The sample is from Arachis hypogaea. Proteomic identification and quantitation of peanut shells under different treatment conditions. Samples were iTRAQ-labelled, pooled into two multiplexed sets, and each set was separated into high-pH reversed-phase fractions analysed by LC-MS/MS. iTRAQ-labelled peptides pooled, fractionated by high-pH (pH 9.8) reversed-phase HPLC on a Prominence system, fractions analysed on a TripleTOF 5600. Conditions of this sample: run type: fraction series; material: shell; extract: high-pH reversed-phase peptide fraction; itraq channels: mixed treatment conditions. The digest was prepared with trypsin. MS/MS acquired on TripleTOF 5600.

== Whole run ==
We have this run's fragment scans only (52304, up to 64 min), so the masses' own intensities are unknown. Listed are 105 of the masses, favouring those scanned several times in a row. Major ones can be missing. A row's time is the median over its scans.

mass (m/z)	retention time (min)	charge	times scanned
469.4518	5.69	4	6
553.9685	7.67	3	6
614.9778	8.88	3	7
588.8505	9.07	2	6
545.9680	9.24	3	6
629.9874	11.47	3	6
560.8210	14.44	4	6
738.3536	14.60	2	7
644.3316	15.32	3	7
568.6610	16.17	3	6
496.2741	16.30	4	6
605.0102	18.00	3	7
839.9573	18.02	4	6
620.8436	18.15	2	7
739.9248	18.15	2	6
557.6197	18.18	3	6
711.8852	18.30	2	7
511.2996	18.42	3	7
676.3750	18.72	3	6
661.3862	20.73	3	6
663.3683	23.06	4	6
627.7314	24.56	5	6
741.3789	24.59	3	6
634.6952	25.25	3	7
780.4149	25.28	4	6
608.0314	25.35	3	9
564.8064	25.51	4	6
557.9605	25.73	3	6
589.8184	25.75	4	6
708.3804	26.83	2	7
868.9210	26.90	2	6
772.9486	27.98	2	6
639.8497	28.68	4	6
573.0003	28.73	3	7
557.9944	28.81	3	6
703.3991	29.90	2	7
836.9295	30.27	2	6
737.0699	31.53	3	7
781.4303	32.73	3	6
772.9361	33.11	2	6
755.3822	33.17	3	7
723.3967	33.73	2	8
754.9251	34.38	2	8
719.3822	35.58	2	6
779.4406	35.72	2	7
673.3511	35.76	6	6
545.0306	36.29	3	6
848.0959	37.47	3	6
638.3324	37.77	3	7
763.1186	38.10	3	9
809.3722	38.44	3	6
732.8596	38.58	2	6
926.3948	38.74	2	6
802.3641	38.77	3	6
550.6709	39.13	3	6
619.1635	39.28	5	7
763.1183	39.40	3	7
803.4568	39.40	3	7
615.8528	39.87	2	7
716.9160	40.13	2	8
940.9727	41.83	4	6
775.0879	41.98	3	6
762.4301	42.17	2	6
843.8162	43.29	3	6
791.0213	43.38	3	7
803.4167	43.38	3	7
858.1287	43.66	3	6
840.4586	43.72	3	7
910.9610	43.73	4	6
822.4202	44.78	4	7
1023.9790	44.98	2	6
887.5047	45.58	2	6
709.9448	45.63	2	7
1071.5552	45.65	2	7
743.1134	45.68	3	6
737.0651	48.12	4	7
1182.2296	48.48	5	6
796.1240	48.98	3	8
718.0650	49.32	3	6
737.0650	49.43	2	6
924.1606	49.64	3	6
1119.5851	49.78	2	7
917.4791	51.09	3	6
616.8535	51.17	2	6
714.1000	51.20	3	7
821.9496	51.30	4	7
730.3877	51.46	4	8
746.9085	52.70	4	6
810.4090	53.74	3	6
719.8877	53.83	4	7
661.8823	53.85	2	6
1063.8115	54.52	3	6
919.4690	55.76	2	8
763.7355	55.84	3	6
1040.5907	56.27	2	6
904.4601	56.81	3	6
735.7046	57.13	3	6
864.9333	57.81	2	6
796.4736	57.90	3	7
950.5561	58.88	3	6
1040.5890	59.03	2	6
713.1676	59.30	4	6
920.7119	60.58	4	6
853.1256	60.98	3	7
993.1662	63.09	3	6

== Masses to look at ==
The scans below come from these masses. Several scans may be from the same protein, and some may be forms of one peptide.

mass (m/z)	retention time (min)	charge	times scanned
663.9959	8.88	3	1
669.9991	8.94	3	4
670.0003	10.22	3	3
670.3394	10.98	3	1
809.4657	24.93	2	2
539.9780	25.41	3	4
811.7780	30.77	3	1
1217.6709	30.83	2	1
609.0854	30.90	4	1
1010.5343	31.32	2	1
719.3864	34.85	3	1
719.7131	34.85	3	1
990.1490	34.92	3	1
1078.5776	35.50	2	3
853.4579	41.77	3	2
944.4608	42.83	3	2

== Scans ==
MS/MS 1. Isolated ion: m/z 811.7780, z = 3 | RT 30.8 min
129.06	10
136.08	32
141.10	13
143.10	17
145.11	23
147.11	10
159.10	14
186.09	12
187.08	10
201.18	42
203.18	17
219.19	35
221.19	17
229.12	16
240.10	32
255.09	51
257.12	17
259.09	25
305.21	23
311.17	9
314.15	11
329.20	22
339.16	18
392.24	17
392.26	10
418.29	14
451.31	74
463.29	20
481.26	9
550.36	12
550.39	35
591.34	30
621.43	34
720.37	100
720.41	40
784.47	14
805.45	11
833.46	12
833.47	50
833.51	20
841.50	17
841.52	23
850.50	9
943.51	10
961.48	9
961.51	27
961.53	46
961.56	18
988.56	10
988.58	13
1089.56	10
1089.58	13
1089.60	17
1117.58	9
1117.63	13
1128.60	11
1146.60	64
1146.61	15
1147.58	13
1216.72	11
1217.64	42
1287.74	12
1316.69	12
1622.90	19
Assigned peaks:
y1 +K(+304.21): 451.31
y2 +V: 550.39
y3 +A: 621.43
y5 +GY: 841.50
y6 +F: 988.58
y7 +E: 1117.63
y9 +AV: 1287.74
b1 +(+304.21)-S: 392.24
b2 +A: 463.29
b3 +Q: 591.34
b4 +E: 720.37
b5 +L: 833.47
b6 +Q: 961.53
b7 +Q: 1089.58
b8 +G: 1146.61
b9 +A: 1217.64
b10 +V: 1316.69
b6-H2O: 943.51
b8-H2O: 1128.60
internal-GA: 129.06
internal-QG: 186.09
internal-QQ: 257.12
internal-QQG: 314.15
imm(Y): 136.08
cleaved tag: 305.21
Leading candidate: (+304.21)-SAQELQQGAVEFGYAVK(+304.21)
ID confidence: firm, 99%
Protein: SLH domain-containing protein (Ahy_B05g073956, A0A444YXI4)

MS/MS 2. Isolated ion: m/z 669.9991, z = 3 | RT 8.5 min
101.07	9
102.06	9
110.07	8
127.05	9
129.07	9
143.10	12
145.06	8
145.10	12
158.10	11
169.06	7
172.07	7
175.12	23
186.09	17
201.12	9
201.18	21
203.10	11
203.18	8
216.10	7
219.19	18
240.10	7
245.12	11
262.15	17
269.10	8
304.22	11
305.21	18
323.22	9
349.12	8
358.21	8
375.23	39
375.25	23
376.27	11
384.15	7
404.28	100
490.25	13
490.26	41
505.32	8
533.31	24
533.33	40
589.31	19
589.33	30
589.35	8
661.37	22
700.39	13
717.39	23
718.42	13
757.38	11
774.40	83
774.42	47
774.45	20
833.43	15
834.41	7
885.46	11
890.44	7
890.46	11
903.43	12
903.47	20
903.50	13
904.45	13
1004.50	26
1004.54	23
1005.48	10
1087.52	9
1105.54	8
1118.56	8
Assigned peaks:
y1 +R: 175.12
y2 +S: 262.15
y3 +I: 375.23
y4 +D: 490.26
y5 +V: 589.33
y6 +Q: 717.39
y7 +G: 774.40
y8 +E: 903.47
y10 +NT: 1118.56
b1 +(+304.21)-V: 404.28
b2 +E: 533.33
b3 +Q: 661.37
b5 +GN(+0.98): 833.43
b6 +G: 890.46
b7 +N: 1004.50
b8 +T: 1105.54
y1-NH3: 158.10
y2-NH3: 245.12
y3-NH3: 358.21
y7-NH3: 757.38
y8-H2O: 885.46
b4-H2O: 700.39
b8-H2O: 1087.52
a2: 505.32
internal-GN: 172.07
internal-QG: 186.09
internal-NT: 216.10
imm(Q): 101.07
imm(E): 102.06
cleaved tag: 305.21
Leading candidate: (+304.21)-VEQGN(+0.98)GNTEGQVDISR
ID confidence: good, 95%
Protein: SLH domain-containing protein (Ahy_B05g073956, A0A444YXI4)

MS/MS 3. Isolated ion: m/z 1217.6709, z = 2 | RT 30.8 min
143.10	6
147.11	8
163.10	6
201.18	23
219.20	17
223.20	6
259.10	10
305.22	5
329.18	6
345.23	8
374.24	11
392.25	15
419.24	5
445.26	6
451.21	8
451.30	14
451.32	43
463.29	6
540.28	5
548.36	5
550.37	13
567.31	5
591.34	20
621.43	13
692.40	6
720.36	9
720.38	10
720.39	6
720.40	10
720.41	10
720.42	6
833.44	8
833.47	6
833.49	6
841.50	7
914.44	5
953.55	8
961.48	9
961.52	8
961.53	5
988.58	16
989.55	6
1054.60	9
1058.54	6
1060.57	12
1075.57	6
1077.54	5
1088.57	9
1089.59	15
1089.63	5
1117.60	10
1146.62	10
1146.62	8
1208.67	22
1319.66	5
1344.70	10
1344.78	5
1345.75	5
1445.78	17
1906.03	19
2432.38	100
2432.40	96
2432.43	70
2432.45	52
Assigned peaks:
y1 +K(+304.21): 451.32
y3 +AV: 621.43
y5 +GY: 841.50
y6 +F: 988.58
b1 +(+304.21)-S: 392.25
b2 +A: 463.29
b3 +Q: 591.34
b4 +E: 720.38
b5 +L: 833.47
b6 +Q: 961.52
b7 +Q: 1089.59
b8 +G: 1146.62
b11 +AVE: 1445.78
precursor-NH3++: 1208.67
Leading candidate: (+304.21)-SAQELQQGAVEFGYAVK(+304.21) picked at isotope +1
ID confidence: firm, 99%
Protein: SLH domain-containing protein (Ahy_B05g073956, A0A444YXI4)

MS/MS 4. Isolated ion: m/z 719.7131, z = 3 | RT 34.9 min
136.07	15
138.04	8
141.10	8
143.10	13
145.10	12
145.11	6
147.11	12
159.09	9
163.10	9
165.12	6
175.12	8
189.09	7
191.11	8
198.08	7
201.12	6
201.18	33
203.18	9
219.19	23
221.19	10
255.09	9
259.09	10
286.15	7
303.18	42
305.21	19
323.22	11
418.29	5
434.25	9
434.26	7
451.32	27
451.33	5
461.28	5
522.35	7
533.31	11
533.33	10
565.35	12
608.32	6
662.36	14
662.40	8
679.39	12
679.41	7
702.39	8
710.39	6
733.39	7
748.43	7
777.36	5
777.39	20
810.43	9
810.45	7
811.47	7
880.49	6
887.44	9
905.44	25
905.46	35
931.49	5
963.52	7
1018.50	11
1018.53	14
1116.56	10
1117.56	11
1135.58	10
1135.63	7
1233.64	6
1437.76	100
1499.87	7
Assigned peaks:
y1 +K(+304.21): 451.32
y2 +N: 565.35
y3 +N: 679.41
y4 +M: 810.45
b1 +(+304.21)-E: 434.26
b2 +V: 533.33
b3 +E: 662.36
b4 +D: 777.39
b5 +Q: 905.46
b6 +L: 1018.53
b8 +QS: 1233.64
b5-H2O: 887.44
Leading candidate: (+304.21)-EVEDQLQSLMNNK(+304.21) picked at isotope +1
ID confidence: fair, 70%
Runners-up: (+304.21)-EVEDQLQ(+0.98)SLMNNK(+304.21) (speculative, 30%)
Deamidation and a 13C precursor both add about 1 Da.
Protein: SLH domain-containing protein (Ahy_B05g073956, A0A444YXI4)

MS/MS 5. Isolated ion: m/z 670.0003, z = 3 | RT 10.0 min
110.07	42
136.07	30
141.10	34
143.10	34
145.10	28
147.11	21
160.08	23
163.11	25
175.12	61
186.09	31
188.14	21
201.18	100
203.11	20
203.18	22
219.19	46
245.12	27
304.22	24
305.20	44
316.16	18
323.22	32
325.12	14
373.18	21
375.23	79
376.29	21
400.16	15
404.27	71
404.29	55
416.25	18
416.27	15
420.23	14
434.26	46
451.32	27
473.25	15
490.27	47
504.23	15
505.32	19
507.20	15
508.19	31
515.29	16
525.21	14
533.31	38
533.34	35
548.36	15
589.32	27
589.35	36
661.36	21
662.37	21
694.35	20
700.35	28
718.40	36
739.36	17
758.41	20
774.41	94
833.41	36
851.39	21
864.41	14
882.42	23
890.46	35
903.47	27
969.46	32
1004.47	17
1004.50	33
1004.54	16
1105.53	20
Same precursor as scan 2. Recurring here: scan 2's b6, b7, b8, y1, y3, y4, y5 and y7.
Assigned peaks:
y1 +R: 175.12
y3 +IS: 375.23
y4 +D: 490.27
y5 +V: 589.32
y7 +GQ: 774.41
b1 +(+304.21)-V: 404.29
b2 +E: 533.31
b4 +QG: 718.40
b5 +N(+0.98): 833.41
b6 +G: 890.46
b7 +N: 1004.50
b8 +T: 1105.53
y2-NH3: 245.12
y6-NH3: 700.35
a1: 376.29
a2: 505.32
Leading candidate: (+304.21)-VEQGN(+0.98)GNTEGQVDISR
ID confidence: firm, 98%
Protein: SLH domain-containing protein (Ahy_B05g073956, A0A444YXI4)

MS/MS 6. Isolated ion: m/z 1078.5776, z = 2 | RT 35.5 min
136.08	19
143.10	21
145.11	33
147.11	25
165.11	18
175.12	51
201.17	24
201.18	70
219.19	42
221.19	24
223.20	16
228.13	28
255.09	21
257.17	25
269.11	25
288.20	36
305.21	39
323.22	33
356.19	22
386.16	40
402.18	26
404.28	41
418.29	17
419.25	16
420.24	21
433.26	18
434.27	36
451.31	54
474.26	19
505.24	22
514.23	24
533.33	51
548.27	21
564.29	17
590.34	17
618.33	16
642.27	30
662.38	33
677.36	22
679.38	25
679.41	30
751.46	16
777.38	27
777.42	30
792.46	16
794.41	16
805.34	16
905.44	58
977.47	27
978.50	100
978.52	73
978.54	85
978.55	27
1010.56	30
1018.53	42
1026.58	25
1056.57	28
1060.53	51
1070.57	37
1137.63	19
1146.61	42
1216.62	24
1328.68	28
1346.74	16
Assigned peaks:
y1 +K(+304.21): 451.31
y3 +NN: 679.41
y6 +SLM: 1010.56
b1 +(+304.21)-E: 434.27
b2 +V: 533.33
b3 +E: 662.38
b4 +D: 777.38
b5 +Q: 905.44
b6 +L: 1018.53
b7 +Q: 1146.61
b9 +SL: 1346.74
b8-NH3: 1216.62
b9-H2O: 1328.68
Leading candidate: (+304.21)-EVEDQLQSLMNNK(+304.21)
ID confidence: firm, 99%
Protein: SLH domain-containing protein (Ahy_B05g073956, A0A444YXI4)

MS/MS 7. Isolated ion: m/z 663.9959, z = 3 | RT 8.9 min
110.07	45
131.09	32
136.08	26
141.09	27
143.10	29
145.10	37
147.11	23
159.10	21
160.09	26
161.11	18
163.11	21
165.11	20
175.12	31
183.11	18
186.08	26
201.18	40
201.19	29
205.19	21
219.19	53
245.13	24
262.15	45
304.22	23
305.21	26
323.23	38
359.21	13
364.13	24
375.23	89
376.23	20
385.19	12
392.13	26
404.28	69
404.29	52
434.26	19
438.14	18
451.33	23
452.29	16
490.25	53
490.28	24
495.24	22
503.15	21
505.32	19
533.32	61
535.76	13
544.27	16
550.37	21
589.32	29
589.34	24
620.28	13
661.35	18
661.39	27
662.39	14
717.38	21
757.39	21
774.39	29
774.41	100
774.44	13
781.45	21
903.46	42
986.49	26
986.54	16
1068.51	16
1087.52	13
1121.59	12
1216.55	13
Assigned peaks:
y1 +R: 175.12
y2 +S: 262.15
y3 +I: 375.23
y5 +VD: 589.34
y6 +Q: 717.38
y7 +G: 774.41
y8 +E: 903.46
b1 +(+304.21)-V: 404.28
b2 +E: 533.32
b3 +Q: 661.39
b7: 986.49
b8 +T: 1087.52
b9 +E: 1216.55
y2-NH3: 245.13
y7-NH3: 757.39
a2: 505.32
cleaved tag: 305.21
Leading candidate: (+304.21)-VEQGN(-17.03)GNTEGQVDISR
ID confidence: speculative, 25%
Runners-up: (+304.21)-VEQGNGN(-17.03)TEGQVDISR (speculative, 25%); (+304.21)-VEQ(-17.03)GNGNTEGQVDISR (speculative, 25%)
The peaks do not settle the modification site.
Protein: SLH domain-containing protein (Ahy_B05g073956, A0A444YXI4), if the peptide is right

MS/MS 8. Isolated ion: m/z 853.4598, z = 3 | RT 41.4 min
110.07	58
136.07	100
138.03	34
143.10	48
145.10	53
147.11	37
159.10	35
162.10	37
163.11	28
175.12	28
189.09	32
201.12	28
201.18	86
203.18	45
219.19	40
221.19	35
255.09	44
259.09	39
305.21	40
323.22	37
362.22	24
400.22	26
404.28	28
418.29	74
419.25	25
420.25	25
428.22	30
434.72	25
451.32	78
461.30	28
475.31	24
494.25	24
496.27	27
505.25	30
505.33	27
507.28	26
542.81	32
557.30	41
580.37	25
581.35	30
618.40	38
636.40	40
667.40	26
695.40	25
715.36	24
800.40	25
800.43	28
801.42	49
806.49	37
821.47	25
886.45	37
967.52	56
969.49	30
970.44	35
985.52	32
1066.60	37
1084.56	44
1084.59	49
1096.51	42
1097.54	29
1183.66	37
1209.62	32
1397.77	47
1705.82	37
Assigned peaks:
b2 +(+304.21)-DH: 557.30
b4++ +IE: 400.22
b5 +S: 886.45
b6 +V: 985.52
b7 +V: 1084.59
b8 +V: 1183.66
y2-H2O: 201.12
b5-H2O++: 434.72
b6-H2O: 967.52
imm(H): 110.07
cleaved tag: 305.21
Leading candidate: (+304.21)-DHIESVVVVDYVVPPTQSASL
ID confidence: good, 90%
Protein: Stress-response A/B barrel domain-containing protein (Ahy_A01g001696, A0A445EPH2)

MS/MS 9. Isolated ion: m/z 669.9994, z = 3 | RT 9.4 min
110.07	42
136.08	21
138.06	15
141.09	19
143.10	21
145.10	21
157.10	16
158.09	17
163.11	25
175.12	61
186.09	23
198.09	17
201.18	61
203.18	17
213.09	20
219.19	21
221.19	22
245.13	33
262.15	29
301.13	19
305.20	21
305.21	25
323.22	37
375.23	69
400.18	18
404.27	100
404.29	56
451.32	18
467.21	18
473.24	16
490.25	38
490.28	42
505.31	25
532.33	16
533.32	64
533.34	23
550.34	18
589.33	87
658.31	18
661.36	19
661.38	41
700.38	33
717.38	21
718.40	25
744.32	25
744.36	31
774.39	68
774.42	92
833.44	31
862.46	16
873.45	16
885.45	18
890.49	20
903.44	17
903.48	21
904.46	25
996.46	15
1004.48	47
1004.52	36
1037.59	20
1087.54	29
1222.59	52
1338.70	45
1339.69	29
Same precursor as scan 2. The peaks in common include that scan's b5, b7, y1, y2, y3, y4, y5 and y6.
Assigned peaks:
y1 +R: 175.12
y2 +S: 262.15
y3 +I: 375.23
y4 +D: 490.25
y5 +V: 589.33
y6 +Q: 717.38
y7 +G: 774.42
y8 +E: 903.44
y9 +T: 1004.52
b1 +(+304.21)-V: 404.27
b2 +E: 533.32
b3 +Q: 661.38
b4 +G: 718.40
b5 +N(+0.98): 833.44
b7 +GN: 1004.48
y1-NH3: 158.09
y2-NH3: 245.13
y4-NH3: 473.24
y8-H2O: 885.45
b4-H2O: 700.38
b8-H2O: 1087.54
internal-QG: 186.09
internal-GQVD: 400.18
Leading candidate: (+304.21)-VEQGN(+0.98)GNTEGQVDISR
ID confidence: fair, 80%
Runners-up: (+304.21)-VEQGNGN(+0.98)TEGQVDISR (speculative, 10%)
Protein: SLH domain-containing protein (Ahy_B05g073956, A0A444YXI4)

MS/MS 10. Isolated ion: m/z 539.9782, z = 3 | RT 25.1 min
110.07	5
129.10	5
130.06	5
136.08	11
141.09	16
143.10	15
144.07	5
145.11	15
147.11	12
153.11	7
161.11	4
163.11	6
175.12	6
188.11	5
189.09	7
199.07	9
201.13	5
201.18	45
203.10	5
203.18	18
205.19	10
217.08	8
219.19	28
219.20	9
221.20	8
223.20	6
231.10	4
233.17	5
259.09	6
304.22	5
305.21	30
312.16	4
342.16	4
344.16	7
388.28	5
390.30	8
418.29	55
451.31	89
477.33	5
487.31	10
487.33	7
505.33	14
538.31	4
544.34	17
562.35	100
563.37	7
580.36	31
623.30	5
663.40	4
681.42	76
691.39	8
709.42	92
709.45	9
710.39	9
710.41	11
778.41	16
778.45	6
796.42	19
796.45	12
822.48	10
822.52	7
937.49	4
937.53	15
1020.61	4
Assigned peaks:
y1 +K(+304.21): 451.31
y2 +E: 580.36
y3 +T: 681.42
y4 +D: 796.42
b1 +(+304.21)-L: 418.29
b2 +S: 505.33
b3 +G: 562.35
b4 +F: 709.42
b6 +ID: 937.53
y3-H2O: 663.40
y4-H2O: 778.41
b2-H2O: 487.31
b3-H2O: 544.34
a1: 390.30
a2: 477.33
internal-DT-CO: 189.09
internal-DT-H2O: 199.07
internal-TE-CO: 203.10
internal-DT: 217.08
internal-TE: 231.10
cleaved tag: 305.21
Leading candidate: (+304.21)-LSGFIDTEK(+304.21)
ID confidence: firm, 99%
Protein: SLH domain-containing protein (Ahy_B05g073956, A0A444YXI4)

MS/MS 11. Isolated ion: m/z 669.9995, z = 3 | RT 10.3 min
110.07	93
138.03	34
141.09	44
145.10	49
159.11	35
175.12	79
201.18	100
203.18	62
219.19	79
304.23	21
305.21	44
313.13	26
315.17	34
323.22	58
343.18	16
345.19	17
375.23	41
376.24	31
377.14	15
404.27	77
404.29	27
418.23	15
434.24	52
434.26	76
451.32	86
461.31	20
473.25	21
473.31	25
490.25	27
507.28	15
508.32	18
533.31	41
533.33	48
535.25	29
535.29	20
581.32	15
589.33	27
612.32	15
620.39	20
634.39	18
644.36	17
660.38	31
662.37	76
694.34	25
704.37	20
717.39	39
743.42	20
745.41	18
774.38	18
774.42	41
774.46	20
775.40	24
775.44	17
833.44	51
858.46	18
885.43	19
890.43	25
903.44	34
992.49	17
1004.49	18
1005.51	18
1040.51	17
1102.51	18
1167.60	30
Same precursor as scan 2, but 2 min later. A modification may sit on another residue here, which would move the fragments between the two sites. Recurring here: that scan's b2, b5, b7, y1, y3, y4, y5 and y6.
Assigned peaks:
y1 +R: 175.12
y3 +IS: 375.23
y4 +D: 490.25
y5 +V: 589.33
y6 +Q: 717.39
y7 +G: 774.42
y8 +E: 903.44
b2 +(+304.21)-VE: 533.33
b3 +Q(+0.98): 662.37
b5 +GN: 833.44
b7 +GN: 1004.49
y8-H2O: 885.43
b3-H2O: 644.36
cleaved tag: 305.21
Leading candidate: (+304.21)-VEQ(+0.98)GNGNTEGQVDISR
ID confidence: tentative, 60%
Runners-up: (+304.21)-VEQGN(+0.98)GNTEGQVDISR (tentative, 40%)
The peaks do not settle the modification site.
Protein: SLH domain-containing protein (Ahy_B05g073956, A0A444YXI4)

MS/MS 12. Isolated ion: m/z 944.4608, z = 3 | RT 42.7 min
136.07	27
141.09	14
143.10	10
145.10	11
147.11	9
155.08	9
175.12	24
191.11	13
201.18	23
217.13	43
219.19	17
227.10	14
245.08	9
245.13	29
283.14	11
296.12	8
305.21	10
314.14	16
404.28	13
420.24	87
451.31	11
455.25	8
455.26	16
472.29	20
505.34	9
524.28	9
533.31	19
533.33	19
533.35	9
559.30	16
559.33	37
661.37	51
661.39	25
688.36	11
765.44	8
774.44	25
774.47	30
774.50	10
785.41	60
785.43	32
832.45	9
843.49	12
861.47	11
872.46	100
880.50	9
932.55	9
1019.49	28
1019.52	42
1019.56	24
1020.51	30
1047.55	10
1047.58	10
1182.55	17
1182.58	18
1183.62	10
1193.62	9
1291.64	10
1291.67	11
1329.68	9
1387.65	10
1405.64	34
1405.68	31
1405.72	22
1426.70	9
Assigned peaks:
y1 +R: 175.12
y4 +PLS: 472.29
y5 +S: 559.33
y6 +E: 688.36
y7 +P: 785.41
y8 +S: 872.46
y9 +F: 1019.52
y10 +Y: 1182.58
y12 +PF: 1426.70
b1 +(+304.21)-D: 420.24
b2 +I: 533.33
b3 +Q: 661.37
b4 +L: 774.47
b6 +SA: 932.55
b7 +D: 1047.55
b9 +ED: 1291.64
b11 +GG: 1405.68
y2-NH3: 245.13
y4-NH3: 455.26
b5-H2O: 843.49
b11-H2O: 1387.65
a2: 505.34
internal-PE: 227.10
internal-DE: 245.08
internal-SPE: 314.14
internal-PESPL: 524.28
imm(Y): 136.07
cleaved tag: 305.21
Leading candidate: (+304.21)-DIQLSADEDGGPFYFSPESPLSR
ID confidence: firm, 99%
Protein: SLH domain-containing protein (Ahy_B05g073956, A0A444YXI4)

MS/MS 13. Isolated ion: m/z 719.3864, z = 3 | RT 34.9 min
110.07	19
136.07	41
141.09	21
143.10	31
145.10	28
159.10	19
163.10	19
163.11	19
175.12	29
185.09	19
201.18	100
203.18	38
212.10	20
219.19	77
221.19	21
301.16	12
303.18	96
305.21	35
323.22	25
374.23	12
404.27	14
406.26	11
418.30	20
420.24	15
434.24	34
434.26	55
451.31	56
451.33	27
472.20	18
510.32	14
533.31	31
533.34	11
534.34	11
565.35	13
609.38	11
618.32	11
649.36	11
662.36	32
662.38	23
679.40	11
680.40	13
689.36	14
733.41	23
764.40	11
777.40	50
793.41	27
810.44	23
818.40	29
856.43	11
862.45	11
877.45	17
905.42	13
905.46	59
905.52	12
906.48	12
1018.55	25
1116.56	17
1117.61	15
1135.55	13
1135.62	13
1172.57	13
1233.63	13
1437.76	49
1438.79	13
The same neutral mass as scan 6, at another charge. Recurring here: scan 6's b1, b5, b6 and y1.
Assigned peaks:
y1 +K(+304.21): 451.31
y2 +N: 565.35
y3 +N: 679.40
y4 +M: 810.44
b1 +(+304.21)-E: 434.26
b3 +VE: 662.36
b4 +D: 777.40
b5 +Q: 905.46
b6 +L: 1018.55
b8 +QS: 1233.63
y3-NH3: 662.38
y4-NH3: 793.41
a1: 406.26
a5: 877.45
internal-VEDQ: 472.20
Leading candidate: (+304.21)-EVEDQLQSLMNNK(+304.21)
ID confidence: firm, 99%
Protein: SLH domain-containing protein (Ahy_B05g073956, A0A444YXI4)

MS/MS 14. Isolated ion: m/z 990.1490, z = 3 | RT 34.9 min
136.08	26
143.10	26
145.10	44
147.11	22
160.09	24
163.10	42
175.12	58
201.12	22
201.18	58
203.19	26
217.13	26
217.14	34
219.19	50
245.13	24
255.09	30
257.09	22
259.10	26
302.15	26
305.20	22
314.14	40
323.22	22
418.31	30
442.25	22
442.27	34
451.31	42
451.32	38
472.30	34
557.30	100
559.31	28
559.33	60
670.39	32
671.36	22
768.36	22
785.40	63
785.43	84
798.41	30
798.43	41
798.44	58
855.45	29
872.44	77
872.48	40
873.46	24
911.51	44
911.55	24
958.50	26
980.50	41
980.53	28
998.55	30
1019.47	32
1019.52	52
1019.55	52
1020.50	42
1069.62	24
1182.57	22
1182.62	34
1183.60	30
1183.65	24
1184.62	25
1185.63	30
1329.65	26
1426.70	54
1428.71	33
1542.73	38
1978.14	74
Compared with scan 12, this peptide measures about 137.06 Da heavier. Recurring here: that scan's y1, y4, y5, y8, y9, y10 and y12. Moved by the same mass: scan 12's b1 to 557.30 (b2 here), b2 to 670.39 (b3 here), b3 to 798.44 (b4 here), b7 to 1184.62 (b8 here), b9 to 1428.71 (b10 here).
Assigned peaks:
y1 +R: 175.12
y4 +PLS: 472.30
y5 +S: 559.33
y7 +PE: 785.43
y8 +S: 872.44
y9 +F: 1019.52
y10 +Y: 1182.57
y11 +F: 1329.65
y12 +P: 1426.70
b1 +(+304.21)-H: 442.27
b2 +D: 557.30
b3 +I: 670.39
b4 +Q: 798.44
b5 +L: 911.51
b6 +S: 998.55
b8 +AD: 1184.62
b10 +ED: 1428.71
b12 +GG: 1542.73
y2-NH3: 245.13
b6-H2O: 980.53
internal-GPF: 302.15
imm(Y): 136.08
b8 13C: 1185.63
Leading candidate: (+304.21)-HDIQLSADEDGGPFYFSPESPLSR
ID confidence: firm, 99%
Protein: a variant or close relative of SLH domain-containing protein (Ahy_B05g073956, A0A444YXI4)

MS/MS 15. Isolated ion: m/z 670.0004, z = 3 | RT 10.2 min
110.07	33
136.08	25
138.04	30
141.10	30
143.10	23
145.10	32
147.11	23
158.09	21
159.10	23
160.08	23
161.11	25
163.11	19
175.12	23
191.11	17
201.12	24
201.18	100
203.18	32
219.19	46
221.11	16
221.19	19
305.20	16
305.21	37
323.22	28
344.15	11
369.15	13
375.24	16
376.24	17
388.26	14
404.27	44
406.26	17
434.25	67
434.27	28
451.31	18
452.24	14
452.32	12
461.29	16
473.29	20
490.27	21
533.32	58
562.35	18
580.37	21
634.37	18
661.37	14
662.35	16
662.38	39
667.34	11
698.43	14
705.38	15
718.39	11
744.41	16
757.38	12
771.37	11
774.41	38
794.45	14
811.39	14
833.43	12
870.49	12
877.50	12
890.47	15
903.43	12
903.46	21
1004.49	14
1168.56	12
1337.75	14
The same precursor as scan 5 and at about the same time. Shared peaks include scan 5's b2, b5, b7, y1, y3, y4 and y7.
Assigned peaks:
y1 +R: 175.12
y3 +IS: 375.24
y4 +D: 490.27
y7 +GQV: 774.41
y8 +E: 903.46
b2 +(+304.21)-VE: 533.32
b3 +Q: 661.37
b5 +GN(+0.98): 833.43
b7 +GN: 1004.49
y1-NH3: 158.09
y7-NH3: 757.38
cleaved tag: 305.21
Leading candidate: (+304.21)-VEQGN(+0.98)GNTEGQVDISR
ID confidence: good, 85%
Runners-up: (+304.21)-VEQ(+0.98)GNGNTEGQVDISR (speculative, 10%)
The peaks do not settle the modification site.
Protein: SLH domain-containing protein (Ahy_B05g073956, A0A444YXI4)

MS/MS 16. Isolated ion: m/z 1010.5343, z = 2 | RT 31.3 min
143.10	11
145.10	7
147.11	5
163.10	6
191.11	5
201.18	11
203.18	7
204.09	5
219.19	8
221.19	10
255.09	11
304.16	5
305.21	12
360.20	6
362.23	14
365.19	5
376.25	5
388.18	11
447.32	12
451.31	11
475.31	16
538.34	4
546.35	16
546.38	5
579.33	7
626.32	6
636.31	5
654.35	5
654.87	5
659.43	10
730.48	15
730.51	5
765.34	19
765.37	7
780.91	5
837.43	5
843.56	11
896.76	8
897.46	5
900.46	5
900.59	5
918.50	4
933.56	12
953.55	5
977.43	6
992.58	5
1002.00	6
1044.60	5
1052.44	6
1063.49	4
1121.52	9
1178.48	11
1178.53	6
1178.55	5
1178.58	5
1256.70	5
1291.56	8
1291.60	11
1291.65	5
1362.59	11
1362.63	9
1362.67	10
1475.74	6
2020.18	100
Assigned peaks: none
Leading candidate: none found
Part of the spectrum fits: (+304.21)-GIALALGGSPDEFEGQR [z=2] - y3 360.20, y5 636.31, b5 730.48, b6 843.56, y8 977.43, y12 1291.60, y13 1362.63

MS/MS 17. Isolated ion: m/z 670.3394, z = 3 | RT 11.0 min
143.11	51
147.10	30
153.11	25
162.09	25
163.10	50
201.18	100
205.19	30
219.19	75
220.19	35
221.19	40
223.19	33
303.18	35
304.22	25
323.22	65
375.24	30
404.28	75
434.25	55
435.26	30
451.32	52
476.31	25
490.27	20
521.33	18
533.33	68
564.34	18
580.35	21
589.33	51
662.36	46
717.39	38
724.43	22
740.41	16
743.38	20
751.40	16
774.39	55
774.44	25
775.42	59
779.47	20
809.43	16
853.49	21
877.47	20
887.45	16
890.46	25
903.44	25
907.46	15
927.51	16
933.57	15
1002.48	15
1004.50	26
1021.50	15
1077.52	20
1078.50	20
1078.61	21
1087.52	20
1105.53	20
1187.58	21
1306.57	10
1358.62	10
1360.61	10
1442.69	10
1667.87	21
Assigned peaks:
y3 +ISR: 375.24
y4 +D: 490.27
y5 +V: 589.33
y6 +Q: 717.39
y8 +EG: 903.44
b1 +(+304.21)-V: 404.28
b2 +E: 533.33
b6: 890.46
b7 +N: 1004.50
b8 +T: 1105.53
b8-H2O: 1087.52
Leading candidate: (+304.21)-VEQGN(+0.98)GNTEGQVDISR picked at isotope +1
ID confidence: tentative, 50%
Runners-up: (+304.21)-VEQ(+0.98)GNGNTEGQVDISR picked at isotope +1 (speculative, 30%); (+304.21)-VEQGNGNTEGQVDISR picked at isotope +2 (speculative, 5%)
Deamidation and a 13C precursor both add about 1 Da.
Protein: SLH domain-containing protein (Ahy_B05g073956, A0A444YXI4)

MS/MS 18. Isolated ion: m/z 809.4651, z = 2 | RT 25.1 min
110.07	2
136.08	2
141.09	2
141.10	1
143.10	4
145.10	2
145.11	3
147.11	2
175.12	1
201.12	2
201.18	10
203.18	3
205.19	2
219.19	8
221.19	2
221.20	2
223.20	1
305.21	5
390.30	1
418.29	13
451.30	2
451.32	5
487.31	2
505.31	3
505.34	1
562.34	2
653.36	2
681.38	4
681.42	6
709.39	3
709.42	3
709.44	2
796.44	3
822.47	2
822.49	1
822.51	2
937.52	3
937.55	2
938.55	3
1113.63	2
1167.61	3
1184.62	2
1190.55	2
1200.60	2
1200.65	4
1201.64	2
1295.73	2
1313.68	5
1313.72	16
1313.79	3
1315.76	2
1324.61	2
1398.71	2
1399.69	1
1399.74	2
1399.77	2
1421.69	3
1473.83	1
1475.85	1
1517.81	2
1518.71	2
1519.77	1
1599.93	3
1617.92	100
The same neutral mass as scan 10, in a different charge state and at about the same time. Shared peaks include that scan's b1, b2, b3, b4, b6, y1, y3 and y4.
Assigned peaks:
y1 +K(+304.21): 451.32
y3 +TE: 681.42
y4 +D: 796.44
y7 +GFI: 1113.63
y8 +S: 1200.65
b1 +(+304.21)-L: 418.29
b2 +S: 505.34
b3 +G: 562.34
b4 +F: 709.42
b5 +I: 822.51
b6 +D: 937.52
b8 +TE: 1167.61
b2-H2O: 487.31
a1: 390.30
Leading candidate: (+304.21)-LSGFIDTEK(+304.21)
ID confidence: firm, 99%
Protein: SLH domain-containing protein (Ahy_B05g073956, A0A444YXI4)

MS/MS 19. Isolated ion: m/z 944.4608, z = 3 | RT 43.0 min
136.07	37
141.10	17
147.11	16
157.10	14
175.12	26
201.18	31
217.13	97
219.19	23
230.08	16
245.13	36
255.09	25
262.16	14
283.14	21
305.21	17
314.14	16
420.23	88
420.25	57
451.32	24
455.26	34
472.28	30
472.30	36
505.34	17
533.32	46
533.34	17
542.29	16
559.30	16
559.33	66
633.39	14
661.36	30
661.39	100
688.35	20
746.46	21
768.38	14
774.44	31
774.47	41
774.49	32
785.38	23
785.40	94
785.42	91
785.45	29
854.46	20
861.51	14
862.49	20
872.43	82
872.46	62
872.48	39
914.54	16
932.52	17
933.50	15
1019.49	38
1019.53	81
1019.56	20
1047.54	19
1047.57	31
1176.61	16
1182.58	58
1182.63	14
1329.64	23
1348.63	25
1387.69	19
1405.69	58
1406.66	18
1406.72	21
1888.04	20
Same precursor as scan 12 and at about the same time. Shared peaks include that scan's y1, y4, y5, y6, y7, y8, y9 and y10.
Assigned peaks:
y1 +R: 175.12
y2 +S: 262.16
y4 +PL: 472.28
y5 +S: 559.33
y6 +E: 688.35
y7 +P: 785.42
y8 +S: 872.46
y9 +F: 1019.53
y10 +Y: 1182.58
y11 +F: 1329.64
b1 +(+304.21)-D: 420.25
b2 +I: 533.32
b3 +Q: 661.39
b4 +L: 774.47
b5 +S: 861.51
b6 +A: 932.52
b7 +D: 1047.57
b8 +E: 1176.61
b10 +DG: 1348.63
b11 +G: 1405.69
y2-NH3: 245.13
y4-NH3: 455.26
y5-NH3: 542.29
y7-NH3: 768.38
y8-H2O: 854.46
b6-H2O: 914.54
b11-H2O: 1387.69
a2: 505.34
a3: 633.39
cleaved tag: 305.21
Leading candidate: (+304.21)-DIQLSADEDGGPFYFSPESPLSR
ID confidence: firm, 99%
Protein: SLH domain-containing protein (Ahy_B05g073956, A0A444YXI4)

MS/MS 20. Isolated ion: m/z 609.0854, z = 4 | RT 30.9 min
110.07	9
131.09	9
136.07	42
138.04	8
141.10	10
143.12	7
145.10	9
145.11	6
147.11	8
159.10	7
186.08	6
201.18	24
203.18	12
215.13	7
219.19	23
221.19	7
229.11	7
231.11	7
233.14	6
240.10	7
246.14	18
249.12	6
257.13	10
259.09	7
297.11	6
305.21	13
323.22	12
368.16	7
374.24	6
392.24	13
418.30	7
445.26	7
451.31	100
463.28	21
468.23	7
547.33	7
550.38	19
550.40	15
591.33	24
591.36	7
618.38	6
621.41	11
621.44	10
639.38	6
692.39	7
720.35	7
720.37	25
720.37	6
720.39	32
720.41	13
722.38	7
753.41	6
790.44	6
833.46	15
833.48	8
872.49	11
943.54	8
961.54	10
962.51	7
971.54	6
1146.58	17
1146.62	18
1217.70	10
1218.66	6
Same neutral mass as scan 1, at another charge and at about the same time. Recurring here: scan 1's b2, b4, b5, b6, b8, y1, y2 and y3.
Assigned peaks:
y1 +K(+304.21): 451.31
y2 +V: 550.38
y3 +A: 621.44
b1 +(+304.21)-S: 392.24
b2 +A: 463.28
b4 +QE: 720.39
b5 +L: 833.46
b6 +Q: 961.54
b8 +QG: 1146.62
y6-NH3: 971.54
a4: 692.39
internal-FGY: 368.16
imm(Y): 136.07
cleaved tag: 305.21
Leading candidate: (+304.21)-SAQELQQGAVEFGYAVK(+304.21)
ID confidence: firm, 99%
Protein: SLH domain-containing protein (Ahy_B05g073956, A0A444YXI4)

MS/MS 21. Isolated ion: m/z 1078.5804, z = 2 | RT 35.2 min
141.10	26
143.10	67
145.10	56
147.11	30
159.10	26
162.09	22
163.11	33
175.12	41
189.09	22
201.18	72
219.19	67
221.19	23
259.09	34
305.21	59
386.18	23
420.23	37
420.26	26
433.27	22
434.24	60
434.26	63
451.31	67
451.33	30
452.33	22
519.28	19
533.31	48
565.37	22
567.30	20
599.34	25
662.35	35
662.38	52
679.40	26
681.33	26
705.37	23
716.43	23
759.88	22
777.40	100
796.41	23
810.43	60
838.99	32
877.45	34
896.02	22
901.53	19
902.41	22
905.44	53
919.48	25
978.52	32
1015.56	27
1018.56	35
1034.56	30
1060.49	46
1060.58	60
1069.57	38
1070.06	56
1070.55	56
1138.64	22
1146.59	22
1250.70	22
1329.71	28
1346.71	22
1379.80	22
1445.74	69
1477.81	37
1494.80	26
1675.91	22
The same precursor as scan 6 and at about the same time. Recurring here: that scan's b3, b5, b7, b9 and y3.
Assigned peaks:
y2 +NK(+304.21): 565.37
y3 +N: 679.40
y7: 1138.64
y10 +DQL: 1494.80
b2 +(+304.21)-EV: 533.31
b3 +E: 662.38
b4 +D: 777.40
b5 +Q: 905.44
b7 +LQ: 1146.59
b9 +SL: 1346.71
precursor-H2O++: 1069.57
precursor-NH3++: 1070.06
Leading candidate: (+304.21)-EVEDQLQSLMNNK(+304.21)
ID confidence: firm, 99%
Protein: SLH domain-containing protein (Ahy_B05g073956, A0A444YXI4)

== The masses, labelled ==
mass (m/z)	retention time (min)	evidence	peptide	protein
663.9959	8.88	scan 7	(+304.21)-VEQGN(-17.03)GNTEGQVDISR (only a guess)	SLH domain-containing protein (A0A444YXI4), if the peptide is right
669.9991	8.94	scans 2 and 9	(+304.21)-VEQGN(+0.98)GNTEGQVDISR	SLH domain-containing protein (A0A444YXI4)
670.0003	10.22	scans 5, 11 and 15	(+304.21)-VEQGN(+0.98)GNTEGQVDISR	SLH domain-containing protein (A0A444YXI4)
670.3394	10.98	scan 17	(+304.21)-VEQGN(+0.98)GNTEGQVDISR picked at isotope +1 (uncertain)	SLH domain-containing protein (A0A444YXI4)
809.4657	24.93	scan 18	(+304.21)-LSGFIDTEK(+304.21)	SLH domain-containing protein (A0A444YXI4)
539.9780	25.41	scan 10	(+304.21)-LSGFIDTEK(+304.21)	SLH domain-containing protein (A0A444YXI4)
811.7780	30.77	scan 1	(+304.21)-SAQELQQGAVEFGYAVK(+304.21)	SLH domain-containing protein (A0A444YXI4)
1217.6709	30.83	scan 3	(+304.21)-SAQELQQGAVEFGYAVK(+304.21) picked at isotope +1	SLH domain-containing protein (A0A444YXI4)
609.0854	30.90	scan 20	(+304.21)-SAQELQQGAVEFGYAVK(+304.21)	SLH domain-containing protein (A0A444YXI4)
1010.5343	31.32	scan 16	not assigned	-
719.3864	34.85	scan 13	(+304.21)-EVEDQLQSLMNNK(+304.21)	SLH domain-containing protein (A0A444YXI4)
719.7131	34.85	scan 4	(+304.21)-EVEDQLQSLMNNK(+304.21) picked at isotope +1 (uncertain)	SLH domain-containing protein (A0A444YXI4)
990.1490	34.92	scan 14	(+304.21)-HDIQLSADEDGGPFYFSPESPLSR	a variant or close relative of SLH domain-containing protein (A0A444YXI4)
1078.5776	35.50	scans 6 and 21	(+304.21)-EVEDQLQSLMNNK(+304.21)	SLH domain-containing protein (A0A444YXI4)
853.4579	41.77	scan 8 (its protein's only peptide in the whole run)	(+304.21)-DHIESVVVVDYVVPPTQSASL	Stress-response A/B barrel domain-containing protein (A0A445EPH2) (rests on one peptide)
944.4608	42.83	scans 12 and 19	(+304.21)-DIQLSADEDGGPFYFSPESPLSR	SLH domain-containing protein (A0A444YXI4)

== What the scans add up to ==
- Scans 1, 2, 3, 4, 5, 6, 9, 10, 11, 12, 13, 14, 15, 17, 18, 19, 20 and 21: 6 peptides of SLH domain-containing protein (Ahy_B05g073956, A0A444YXI4) or of its close relatives. Scan 7 may belong here too.